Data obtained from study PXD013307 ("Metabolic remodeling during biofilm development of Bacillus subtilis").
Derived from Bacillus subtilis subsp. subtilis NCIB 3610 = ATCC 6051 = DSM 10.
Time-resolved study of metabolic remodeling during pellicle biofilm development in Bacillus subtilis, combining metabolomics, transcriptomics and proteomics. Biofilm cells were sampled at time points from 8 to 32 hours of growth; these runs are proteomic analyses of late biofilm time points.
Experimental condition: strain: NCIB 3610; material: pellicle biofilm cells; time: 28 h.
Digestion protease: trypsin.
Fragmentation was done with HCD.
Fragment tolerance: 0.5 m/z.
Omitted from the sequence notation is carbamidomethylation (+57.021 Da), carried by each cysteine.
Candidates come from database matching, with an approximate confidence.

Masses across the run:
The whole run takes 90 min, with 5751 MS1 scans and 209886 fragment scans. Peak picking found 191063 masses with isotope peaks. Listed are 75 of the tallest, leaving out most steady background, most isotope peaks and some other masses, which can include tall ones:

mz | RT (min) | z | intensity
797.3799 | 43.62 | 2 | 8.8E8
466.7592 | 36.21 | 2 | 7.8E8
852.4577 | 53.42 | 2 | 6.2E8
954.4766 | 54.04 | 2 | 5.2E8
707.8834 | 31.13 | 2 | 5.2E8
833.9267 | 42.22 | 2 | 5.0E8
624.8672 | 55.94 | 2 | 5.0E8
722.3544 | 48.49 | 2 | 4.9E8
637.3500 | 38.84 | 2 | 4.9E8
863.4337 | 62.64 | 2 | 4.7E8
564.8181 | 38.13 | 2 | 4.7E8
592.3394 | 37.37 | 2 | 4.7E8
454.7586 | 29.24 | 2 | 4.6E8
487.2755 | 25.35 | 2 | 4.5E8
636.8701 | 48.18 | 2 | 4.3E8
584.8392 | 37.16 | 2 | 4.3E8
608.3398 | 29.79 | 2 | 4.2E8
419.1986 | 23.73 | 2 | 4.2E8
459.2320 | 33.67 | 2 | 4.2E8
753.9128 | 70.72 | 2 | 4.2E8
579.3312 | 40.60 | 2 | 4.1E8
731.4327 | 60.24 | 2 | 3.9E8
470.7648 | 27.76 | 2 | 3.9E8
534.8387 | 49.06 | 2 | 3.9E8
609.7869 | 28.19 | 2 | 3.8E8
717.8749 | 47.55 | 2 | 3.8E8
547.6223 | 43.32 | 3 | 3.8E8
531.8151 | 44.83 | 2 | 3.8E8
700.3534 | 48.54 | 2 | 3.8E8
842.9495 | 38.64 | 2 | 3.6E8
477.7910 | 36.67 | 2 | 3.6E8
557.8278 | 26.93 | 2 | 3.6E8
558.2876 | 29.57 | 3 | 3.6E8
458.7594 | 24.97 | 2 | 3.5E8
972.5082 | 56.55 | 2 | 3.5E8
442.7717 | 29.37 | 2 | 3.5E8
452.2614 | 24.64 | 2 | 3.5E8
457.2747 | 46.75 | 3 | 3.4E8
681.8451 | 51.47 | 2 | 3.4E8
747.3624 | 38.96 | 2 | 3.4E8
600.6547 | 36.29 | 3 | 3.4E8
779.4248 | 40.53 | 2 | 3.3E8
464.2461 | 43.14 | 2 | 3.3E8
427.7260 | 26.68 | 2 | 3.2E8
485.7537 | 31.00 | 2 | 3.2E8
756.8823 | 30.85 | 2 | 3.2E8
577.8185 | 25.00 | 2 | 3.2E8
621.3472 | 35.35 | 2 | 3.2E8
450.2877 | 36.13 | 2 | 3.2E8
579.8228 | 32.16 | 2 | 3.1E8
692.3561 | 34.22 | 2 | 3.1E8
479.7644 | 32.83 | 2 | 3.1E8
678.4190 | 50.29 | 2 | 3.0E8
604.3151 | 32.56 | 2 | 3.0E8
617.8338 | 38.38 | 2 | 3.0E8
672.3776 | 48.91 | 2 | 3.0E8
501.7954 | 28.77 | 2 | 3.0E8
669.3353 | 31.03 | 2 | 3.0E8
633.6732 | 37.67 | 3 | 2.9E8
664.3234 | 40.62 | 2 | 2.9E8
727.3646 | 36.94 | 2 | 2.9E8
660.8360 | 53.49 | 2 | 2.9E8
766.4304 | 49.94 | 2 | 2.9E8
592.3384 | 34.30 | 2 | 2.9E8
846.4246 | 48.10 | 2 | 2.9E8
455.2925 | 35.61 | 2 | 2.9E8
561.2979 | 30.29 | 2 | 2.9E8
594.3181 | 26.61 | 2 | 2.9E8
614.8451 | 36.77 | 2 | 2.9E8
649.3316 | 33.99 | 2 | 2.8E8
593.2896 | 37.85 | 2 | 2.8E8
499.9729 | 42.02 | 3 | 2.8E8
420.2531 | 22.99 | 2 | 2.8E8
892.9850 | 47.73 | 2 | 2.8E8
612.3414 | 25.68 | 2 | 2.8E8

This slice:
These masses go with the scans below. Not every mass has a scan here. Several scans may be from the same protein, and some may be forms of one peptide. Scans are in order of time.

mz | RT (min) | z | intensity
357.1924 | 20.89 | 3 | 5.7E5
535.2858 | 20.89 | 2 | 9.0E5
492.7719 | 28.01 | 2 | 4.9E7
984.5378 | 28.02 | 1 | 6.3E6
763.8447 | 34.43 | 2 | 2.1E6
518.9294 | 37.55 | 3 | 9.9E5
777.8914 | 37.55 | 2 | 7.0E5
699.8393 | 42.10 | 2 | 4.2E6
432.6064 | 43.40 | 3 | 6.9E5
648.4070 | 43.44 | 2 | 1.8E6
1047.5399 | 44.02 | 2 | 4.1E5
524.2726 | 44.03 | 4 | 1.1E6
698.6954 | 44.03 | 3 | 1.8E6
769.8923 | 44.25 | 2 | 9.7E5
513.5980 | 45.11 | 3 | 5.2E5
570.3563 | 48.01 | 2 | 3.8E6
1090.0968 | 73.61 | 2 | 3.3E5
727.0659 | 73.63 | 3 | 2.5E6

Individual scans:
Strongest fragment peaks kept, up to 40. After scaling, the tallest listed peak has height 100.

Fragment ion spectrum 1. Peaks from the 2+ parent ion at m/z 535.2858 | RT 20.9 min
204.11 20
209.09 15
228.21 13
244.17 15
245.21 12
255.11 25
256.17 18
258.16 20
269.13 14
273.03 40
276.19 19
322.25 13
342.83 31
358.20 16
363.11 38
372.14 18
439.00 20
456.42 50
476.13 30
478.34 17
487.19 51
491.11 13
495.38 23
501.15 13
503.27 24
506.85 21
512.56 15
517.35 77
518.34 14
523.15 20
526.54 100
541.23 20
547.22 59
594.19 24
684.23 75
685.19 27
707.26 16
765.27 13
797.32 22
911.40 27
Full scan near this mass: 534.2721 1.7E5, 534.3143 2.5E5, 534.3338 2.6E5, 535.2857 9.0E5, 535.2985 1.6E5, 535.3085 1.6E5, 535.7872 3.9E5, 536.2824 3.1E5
Putative peptide: GTNLHALSEK (99%)
Fragment ions: {"b3-H2O": 255.11, "b3": 273.03, "y2": 276.19, "y6^2": 342.83, "a4": 358.20, "y3": 363.11, "y8^2": 456.42, "y4": 476.13, "y9^2": 506.85, "b5": 523.15, "p-H2O^2": 526.54, "y5": 547.22, "b6": 594.19, "y6": 684.23, "y6 iso1": 685.19, "b7": 707.26, "y7": 797.32, "y8": 911.40}

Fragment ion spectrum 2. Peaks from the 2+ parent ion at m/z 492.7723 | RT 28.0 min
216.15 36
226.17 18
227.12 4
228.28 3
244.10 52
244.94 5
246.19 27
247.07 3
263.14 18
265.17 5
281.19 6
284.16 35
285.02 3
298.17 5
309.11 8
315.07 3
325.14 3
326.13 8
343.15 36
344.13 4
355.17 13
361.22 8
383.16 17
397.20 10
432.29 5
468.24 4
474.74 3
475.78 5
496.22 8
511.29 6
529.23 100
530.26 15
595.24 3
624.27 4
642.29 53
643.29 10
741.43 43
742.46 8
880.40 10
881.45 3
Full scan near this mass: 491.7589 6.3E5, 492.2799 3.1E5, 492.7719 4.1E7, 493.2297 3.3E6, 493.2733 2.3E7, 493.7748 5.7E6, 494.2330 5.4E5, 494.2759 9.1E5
Putative peptide: NEVLPADVK (99%)
Fragment ions: {"a2": 216.15, "b2-H2O": 226.17, "b2": 244.10, "y2": 246.19, "y5^2": 265.17, "a3": 315.07, "b3-H2O": 325.14, "b3-NH3": 326.13, "b3": 343.15, "y3": 361.22, "y4": 432.29, "y5-H2O": 511.29, "y5": 529.23, "y5 iso1": 530.26, "b6": 624.27, "y6": 642.29, "y6 iso1": 643.29, "y7": 741.43, "y7 iso1": 742.46}

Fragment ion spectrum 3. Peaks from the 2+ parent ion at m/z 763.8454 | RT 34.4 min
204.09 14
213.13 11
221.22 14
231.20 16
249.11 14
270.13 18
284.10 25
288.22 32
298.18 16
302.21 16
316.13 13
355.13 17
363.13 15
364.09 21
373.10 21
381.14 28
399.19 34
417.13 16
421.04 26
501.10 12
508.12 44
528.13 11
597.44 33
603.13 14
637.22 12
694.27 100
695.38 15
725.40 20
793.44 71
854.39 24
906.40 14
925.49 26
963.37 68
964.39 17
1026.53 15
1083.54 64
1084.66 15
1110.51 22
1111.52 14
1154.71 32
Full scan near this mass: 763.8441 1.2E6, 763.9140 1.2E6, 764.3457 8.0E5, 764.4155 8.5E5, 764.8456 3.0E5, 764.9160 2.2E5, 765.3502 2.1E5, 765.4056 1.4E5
Putative peptide: EGETFGLVGESGCGK (99%)
Fragment ions: {"y2": 204.09, "a3": 288.22, "b3-H2O": 298.18, "b3": 316.13, "y3": 364.09, "b4-H2O": 399.19, "b4": 417.13, "y4": 421.04, "y5": 508.12, "y12-H2O^2": 597.44, "b6-H2O": 603.13, "y6": 637.22, "y7": 694.27, "y7 iso1": 695.38, "y8": 793.44, "y9": 906.40, "y10": 963.37, "y10 iso1": 964.39, "y11": 1110.51, "y11 iso1": 1111.52}

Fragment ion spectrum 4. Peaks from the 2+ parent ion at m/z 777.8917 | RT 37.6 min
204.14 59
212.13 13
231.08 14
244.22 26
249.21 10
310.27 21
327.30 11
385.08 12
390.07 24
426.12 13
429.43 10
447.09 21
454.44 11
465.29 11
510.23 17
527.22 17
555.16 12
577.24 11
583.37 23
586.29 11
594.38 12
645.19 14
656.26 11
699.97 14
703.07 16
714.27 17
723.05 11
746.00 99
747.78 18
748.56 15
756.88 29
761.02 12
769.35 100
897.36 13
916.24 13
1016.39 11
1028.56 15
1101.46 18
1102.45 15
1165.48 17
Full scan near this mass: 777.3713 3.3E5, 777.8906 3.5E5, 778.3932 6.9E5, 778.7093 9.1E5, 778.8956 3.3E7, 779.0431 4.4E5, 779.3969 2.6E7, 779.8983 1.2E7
Putative peptide: RLAIEM(+15.99)GSSFGWGK (99%)
Fragment ions: {"y2": 204.14, "y3": 390.07, "y4": 447.09, "b4": 454.44, "y5-NH3": 577.24, "b5": 583.37, "y5": 594.38, "y13^2": 699.97, "y10": 1101.46, "y10 iso1": 1102.45, "b11": 1165.48}

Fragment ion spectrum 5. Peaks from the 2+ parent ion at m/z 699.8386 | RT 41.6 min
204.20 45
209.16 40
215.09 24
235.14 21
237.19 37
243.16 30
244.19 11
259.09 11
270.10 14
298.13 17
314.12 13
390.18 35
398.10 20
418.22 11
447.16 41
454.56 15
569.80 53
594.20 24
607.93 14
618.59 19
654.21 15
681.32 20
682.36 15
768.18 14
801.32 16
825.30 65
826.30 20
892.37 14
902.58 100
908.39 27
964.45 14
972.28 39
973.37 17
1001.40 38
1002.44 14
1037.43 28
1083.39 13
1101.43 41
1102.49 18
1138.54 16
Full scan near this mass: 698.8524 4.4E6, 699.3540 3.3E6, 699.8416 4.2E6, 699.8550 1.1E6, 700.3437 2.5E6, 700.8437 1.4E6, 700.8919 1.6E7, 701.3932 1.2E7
Compared with scan 4, the neutral mass is about 156.11 Da lighter. Recurring here: that scan's y2, y3, y4, y5 and y10. Moved by the same mass: that scan's b4 to 298.13 (b3 here).
Putative peptide: LAIEM(+15.99)GSSFGWGK (99%)
Fragment ions: {"y2": 204.20, "a3": 270.10, "b3": 298.13, "y3": 390.18, "y4": 447.16, "y5": 594.20, "y11^2": 607.93, "y6": 681.32, "y7": 768.18, "y8": 825.30, "y8 iso1": 826.30, "y9": 972.28, "y9 iso1": 973.37, "y10-H2O": 1083.39, "y10": 1101.43, "y10 iso1": 1102.49}

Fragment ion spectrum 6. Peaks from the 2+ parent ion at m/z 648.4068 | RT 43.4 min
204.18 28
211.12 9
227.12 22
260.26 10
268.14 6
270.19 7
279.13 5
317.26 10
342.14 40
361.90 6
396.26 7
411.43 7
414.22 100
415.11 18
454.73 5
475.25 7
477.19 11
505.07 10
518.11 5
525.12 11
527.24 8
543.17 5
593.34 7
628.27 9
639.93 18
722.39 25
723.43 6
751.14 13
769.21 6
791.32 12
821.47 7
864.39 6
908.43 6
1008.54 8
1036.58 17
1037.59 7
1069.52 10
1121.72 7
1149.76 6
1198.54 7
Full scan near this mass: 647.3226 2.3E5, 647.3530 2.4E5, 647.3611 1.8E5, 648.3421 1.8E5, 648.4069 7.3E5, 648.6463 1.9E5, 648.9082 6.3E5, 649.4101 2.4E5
Putative peptide: RLPLLEVSQLK (99%)
Fragment ions: {"y2": 260.26, "b2": 270.19, "b8^2": 454.73, "y4": 475.25, "b5": 593.34, "b6": 722.39, "b6 iso1": 723.43, "b7": 821.47, "b8": 908.43, "y9-H2O or a9": 1008.54, "b9": 1036.58, "b9 iso1": 1037.59, "b10": 1149.76}

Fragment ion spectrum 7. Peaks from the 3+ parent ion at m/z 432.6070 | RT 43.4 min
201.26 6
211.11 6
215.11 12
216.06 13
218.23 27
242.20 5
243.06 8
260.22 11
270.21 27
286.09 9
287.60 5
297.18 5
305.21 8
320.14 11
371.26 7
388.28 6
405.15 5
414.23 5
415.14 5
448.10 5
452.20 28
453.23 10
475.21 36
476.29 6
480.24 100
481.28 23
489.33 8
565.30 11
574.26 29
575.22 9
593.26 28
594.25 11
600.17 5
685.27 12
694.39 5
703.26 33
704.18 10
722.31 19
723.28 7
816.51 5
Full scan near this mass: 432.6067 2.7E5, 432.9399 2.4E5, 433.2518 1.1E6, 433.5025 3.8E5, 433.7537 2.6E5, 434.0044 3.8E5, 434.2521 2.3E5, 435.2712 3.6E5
The same neutral mass as scan 6, in a different charge state and at about the same time. Shared peaks include that scan's b2, b5, b6, y2 and y4.
Putative peptide: RLPLLEVSQLK (99%)
Fragment ions: {"y2-NH3": 243.06, "y2": 260.22, "b2": 270.21, "y5^2": 287.60, "b5^2": 297.18, "y3": 388.28, "a4": 452.20, "y4": 475.21, "y4 iso1": 476.29, "b4": 480.24, "b4 iso1": 481.28, "y5": 574.26, "b5": 593.26, "b5 iso1": 594.25, "y6": 703.26, "y6 iso1": 704.18, "b6": 722.31, "b6 iso1": 723.28, "y7": 816.51}

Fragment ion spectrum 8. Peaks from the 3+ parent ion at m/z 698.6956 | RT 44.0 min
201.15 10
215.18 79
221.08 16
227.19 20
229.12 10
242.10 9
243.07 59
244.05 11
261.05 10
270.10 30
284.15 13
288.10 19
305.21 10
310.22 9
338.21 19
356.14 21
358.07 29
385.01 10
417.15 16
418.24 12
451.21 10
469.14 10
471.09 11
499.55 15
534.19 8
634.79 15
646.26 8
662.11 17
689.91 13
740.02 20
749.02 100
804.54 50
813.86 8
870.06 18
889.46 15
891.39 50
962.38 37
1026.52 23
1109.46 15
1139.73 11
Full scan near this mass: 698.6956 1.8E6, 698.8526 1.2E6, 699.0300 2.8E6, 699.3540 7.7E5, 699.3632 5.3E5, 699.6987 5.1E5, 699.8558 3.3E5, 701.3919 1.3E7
Putative peptide: EIILEPMEIHNLYNTHK (99%)
Fragment ions: {"a2": 215.18, "b2": 243.07, "y2": 284.15, "b3-H2O": 338.21, "b3": 356.14, "b4-H2O": 451.21, "b4 or b8-H2O^2": 469.14, "y10^2": 634.79, "y12-H2O^2": 740.02, "y12^2": 749.02, "y13-H2O^2": 804.54, "y13^2": 813.86, "y14^2": 870.06, "y7": 889.46, "y8": 1026.52}

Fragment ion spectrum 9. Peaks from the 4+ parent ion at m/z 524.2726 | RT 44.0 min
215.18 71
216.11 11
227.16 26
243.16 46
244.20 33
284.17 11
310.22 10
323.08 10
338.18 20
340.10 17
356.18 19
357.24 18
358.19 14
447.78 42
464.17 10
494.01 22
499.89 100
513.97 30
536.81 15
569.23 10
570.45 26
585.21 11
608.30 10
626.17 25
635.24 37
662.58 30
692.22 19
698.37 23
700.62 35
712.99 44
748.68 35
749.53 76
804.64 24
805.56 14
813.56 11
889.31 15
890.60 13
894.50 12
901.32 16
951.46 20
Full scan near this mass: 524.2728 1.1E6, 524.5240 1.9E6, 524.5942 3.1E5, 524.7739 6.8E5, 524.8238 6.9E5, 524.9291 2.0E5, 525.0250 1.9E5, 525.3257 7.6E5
The same neutral mass as scan 8, in a different charge state and at about the same time. The peaks in common include that scan's b2, b3, y2, y7, y10^2, y12^2 and y13^2.
Putative peptide: EIILEPMEIHNLYNTHK (99%)
Fragment ions: {"a2": 215.18, "b2": 243.16, "y2": 284.17, "b3-H2O": 338.18, "b3": 356.18, "y12^3": 499.89, "y8^2": 513.97, "y9^2 or a5": 570.45, "y10^2": 635.24, "y5": 662.58, "y11^2": 700.62, "y12^2": 748.68, "y13-H2O^2": 804.64, "y13^2": 813.56, "y7": 889.31}

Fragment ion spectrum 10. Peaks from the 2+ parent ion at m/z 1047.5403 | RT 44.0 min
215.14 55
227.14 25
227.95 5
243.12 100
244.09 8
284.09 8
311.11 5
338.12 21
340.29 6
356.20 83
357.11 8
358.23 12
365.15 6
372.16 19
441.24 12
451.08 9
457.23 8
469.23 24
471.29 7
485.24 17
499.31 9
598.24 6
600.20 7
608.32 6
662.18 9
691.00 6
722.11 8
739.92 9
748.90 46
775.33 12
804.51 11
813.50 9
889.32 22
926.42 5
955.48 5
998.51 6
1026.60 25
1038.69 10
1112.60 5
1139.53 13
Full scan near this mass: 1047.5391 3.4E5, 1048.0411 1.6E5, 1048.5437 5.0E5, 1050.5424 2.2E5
The same neutral mass as scan 8, at another charge and at about the same time. The peaks in common include that scan's b2, b3, y2, y7, y8, y12^2 and y13^2.
Putative peptide: EIILEPMEIHNLYNTHK (99%)
Fragment ions: {"a2": 215.14, "b2": 243.12, "y2": 284.09, "b3-H2O": 338.12, "b3": 356.20, "b3 iso1": 357.11, "a4": 441.24, "b4-H2O": 451.08, "b4": 469.23, "y4": 499.31, "b5": 598.24, "y5": 662.18, "y12-H2O^2": 739.92, "y12^2": 748.90, "y6": 775.33, "y13-H2O^2": 804.51, "y13^2": 813.50, "y7": 889.32, "y15^2": 926.42, "b8": 955.48, "y8": 1026.60, "p-H2O^2": 1038.69, "y9": 1139.53}

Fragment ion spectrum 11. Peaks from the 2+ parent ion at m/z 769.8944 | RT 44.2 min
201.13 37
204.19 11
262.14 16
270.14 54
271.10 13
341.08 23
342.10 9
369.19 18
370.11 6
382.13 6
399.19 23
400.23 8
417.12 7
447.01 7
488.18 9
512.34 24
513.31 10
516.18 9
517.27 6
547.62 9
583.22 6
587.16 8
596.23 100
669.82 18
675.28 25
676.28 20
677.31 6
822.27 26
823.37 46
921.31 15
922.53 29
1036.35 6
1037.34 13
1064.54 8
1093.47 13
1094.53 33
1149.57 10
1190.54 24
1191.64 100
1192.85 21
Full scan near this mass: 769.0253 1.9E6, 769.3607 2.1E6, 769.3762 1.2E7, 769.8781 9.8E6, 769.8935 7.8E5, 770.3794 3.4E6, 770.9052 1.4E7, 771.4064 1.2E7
Compared with scan 4, this peptide measures about 15.99 Da lighter. Shared peaks include scan 4's b5, y2 and y4. Shifted by that mass: that scan's b11 to 1149.57.
Putative peptide: RLAIEMGSSFGWGK (90%)
Fragment ions: {"y2": 204.19, "b2": 270.14, "b3": 341.08, "y4": 447.01, "b5": 583.22, "a10": 1064.54, "b11": 1149.57}

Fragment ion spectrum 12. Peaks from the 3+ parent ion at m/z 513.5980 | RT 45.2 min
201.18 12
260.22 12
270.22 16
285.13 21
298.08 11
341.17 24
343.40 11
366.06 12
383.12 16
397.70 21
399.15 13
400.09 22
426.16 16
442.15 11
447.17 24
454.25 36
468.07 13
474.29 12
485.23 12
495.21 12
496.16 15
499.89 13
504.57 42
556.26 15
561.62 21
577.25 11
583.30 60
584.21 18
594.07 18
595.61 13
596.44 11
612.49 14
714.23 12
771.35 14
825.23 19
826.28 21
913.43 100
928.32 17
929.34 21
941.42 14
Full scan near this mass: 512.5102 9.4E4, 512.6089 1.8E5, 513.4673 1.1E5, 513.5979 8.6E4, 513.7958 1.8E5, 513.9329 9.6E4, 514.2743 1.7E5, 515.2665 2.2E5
Same neutral mass as scan 11, in a different charge state. Shared peaks include scan 11's b2, b3, b5 and y4.
Putative peptide: RLAIEMGSSFGWGK (99%)
Fragment ions: {"b2": 270.22, "b3": 341.17, "y4": 447.17, "b4": 454.25, "y5-NH3": 577.25, "b5": 583.30, "b5 iso1": 584.21, "b6": 714.23, "b7": 771.35, "y8": 825.23}

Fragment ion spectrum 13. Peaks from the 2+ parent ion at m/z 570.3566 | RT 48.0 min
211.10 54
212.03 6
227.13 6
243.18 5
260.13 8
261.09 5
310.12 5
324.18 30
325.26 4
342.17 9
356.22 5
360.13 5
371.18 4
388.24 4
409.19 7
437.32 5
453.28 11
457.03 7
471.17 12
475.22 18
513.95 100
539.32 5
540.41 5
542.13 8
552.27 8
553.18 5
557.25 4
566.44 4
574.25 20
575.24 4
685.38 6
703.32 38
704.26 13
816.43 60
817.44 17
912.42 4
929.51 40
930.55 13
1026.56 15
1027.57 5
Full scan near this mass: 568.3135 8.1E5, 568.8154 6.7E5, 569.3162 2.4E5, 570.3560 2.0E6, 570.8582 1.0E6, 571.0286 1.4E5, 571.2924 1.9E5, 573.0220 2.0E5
Relative to scan 6, the neutral mass is about 156.10 Da lighter. Shared peaks include scan 6's y2 and y4. Shifted by that mass: that scan's b5 to 437.32 (b4 here), b6 to 566.44 (b5 here).
Putative peptide: LPLLEVSQLK (99%)
Fragment ions: {"b2": 211.10, "y2-NH3": 243.18, "y2": 260.13, "b3": 324.18, "y3-NH3": 371.18, "y3": 388.24, "b4": 437.32, "y4": 475.22, "y9^2": 513.95, "y5-NH3": 557.25, "b5": 566.44, "y5": 574.25, "y5 iso1": 575.24, "y6-H2O": 685.38, "y6": 703.32, "y6 iso1": 704.26, "y7": 816.43, "y7 iso1": 817.44, "y8-NH3": 912.42, "y8": 929.51, "y8 iso1": 930.55, "y9": 1026.56, "y9 iso1": 1027.57}

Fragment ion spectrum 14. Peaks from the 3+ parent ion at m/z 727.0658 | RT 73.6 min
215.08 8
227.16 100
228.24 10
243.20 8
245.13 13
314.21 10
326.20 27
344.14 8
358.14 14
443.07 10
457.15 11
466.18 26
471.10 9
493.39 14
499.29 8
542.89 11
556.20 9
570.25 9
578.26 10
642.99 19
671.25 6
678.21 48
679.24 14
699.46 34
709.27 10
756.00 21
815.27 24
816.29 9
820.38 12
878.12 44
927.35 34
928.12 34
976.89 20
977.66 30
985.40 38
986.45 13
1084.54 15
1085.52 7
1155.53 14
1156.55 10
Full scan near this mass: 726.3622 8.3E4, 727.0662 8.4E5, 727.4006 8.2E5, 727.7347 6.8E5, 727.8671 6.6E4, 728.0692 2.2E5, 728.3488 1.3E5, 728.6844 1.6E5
Putative peptide: LLVVDELLEAVGLHPDFGSR (99%)
Fragment ions: {"b2": 227.16, "y2-NH3": 245.13, "b3": 326.20, "y4": 466.18, "y9^2": 493.39, "y10^2": 542.89, "y11^2": 578.26, "y12^2": 642.99, "y6": 678.21, "y6 iso1": 679.24, "y13^2": 699.46, "y14^2": 756.00, "y7": 815.27, "y7 iso1": 816.29, "y15^2": 820.38, "y16^2": 878.12, "y17^2": 927.35, "y18^2": 976.89, "y9": 985.40, "y9 iso1": 986.45, "y10": 1084.54, "y10 iso1": 1085.52, "y11": 1155.53, "y11 iso1": 1156.55}

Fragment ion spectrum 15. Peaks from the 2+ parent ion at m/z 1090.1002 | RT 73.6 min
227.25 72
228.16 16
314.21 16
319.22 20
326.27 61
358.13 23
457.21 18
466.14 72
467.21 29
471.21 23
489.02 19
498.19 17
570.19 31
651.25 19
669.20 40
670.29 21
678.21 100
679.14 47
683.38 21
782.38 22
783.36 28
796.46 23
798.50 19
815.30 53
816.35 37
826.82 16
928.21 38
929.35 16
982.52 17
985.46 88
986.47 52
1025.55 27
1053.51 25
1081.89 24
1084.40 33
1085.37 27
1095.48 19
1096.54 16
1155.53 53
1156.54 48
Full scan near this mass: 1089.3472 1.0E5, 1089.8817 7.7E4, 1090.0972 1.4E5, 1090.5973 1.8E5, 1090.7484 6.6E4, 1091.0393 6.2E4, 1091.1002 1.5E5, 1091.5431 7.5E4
The same neutral mass as scan 14, at another charge and at about the same time. Shared peaks include that scan's b2, b3, y4, y6, y7, y9, y10 and y11.
Putative peptide: LLVVDELLEAVGLHPDFGSR (90%)
Fragment ions: {"b2": 227.25, "y3": 319.22, "b3": 326.27, "y4": 466.14, "y4 iso1": 467.21, "b6-H2O": 651.25, "b6": 669.20, "b6 iso1": 670.29, "y6": 678.21, "y6 iso1": 679.14, "b7": 782.38, "y7": 815.30, "y8": 928.21, "y8 iso1": 929.35, "y9": 985.46, "y9 iso1": 986.47, "p-NH3^2": 1081.89, "y10": 1084.40, "y10 iso1": 1085.37, "b10": 1095.48, "b10 iso1": 1096.54, "y11": 1155.53, "y11 iso1": 1156.54}

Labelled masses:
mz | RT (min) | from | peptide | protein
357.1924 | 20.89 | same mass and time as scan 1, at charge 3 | GTNLHALSEK | ykfD
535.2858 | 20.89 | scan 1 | GTNLHALSEK | ykfD
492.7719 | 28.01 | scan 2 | NEVLPADVK | tkt
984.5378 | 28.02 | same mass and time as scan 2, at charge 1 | NEVLPADVK | tkt
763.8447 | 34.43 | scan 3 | EGETFGLVGESGCGK | ykfD
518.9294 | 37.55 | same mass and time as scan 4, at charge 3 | RLAIEM(+15.99)GSSFGWGK | tkt
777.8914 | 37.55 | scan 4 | RLAIEM(+15.99)GSSFGWGK | tkt
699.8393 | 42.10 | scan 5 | LAIEM(+15.99)GSSFGWGK | tkt
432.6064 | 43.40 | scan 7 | RLPLLEVSQLK | ykfD
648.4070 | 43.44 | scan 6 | RLPLLEVSQLK | ykfD
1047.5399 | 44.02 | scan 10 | EIILEPMEIHNLYNTHK | ykfD
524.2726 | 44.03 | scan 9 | EIILEPMEIHNLYNTHK | ykfD
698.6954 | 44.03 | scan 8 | EIILEPMEIHNLYNTHK | ykfD
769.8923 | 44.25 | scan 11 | RLAIEMGSSFGWGK | tkt
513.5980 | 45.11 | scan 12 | RLAIEMGSSFGWGK | tkt
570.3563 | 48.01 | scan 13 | LPLLEVSQLK | ykfD
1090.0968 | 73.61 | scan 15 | LLVVDELLEAVGLHPDFGSR | ykfD
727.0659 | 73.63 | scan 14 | LLVVDELLEAVGLHPDFGSR | ykfD

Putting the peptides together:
- Scans 1, 3, 6, 7, 8, 9, 10, 13, 14 and 15: 6 peptides of Putative oligopeptide transport ATP-binding protein YkfD (ykfD, C0SP98). These scans cover residues 3-13, 36-50, 72-81, 109-125 and 128-147 of its 329 residues.
- Scans 2, 4, 5, 11 and 12: 3 peptides of Transketolase (tkt, P45694). These scans cover residues 600-608 and 610-623 of its 667 residues.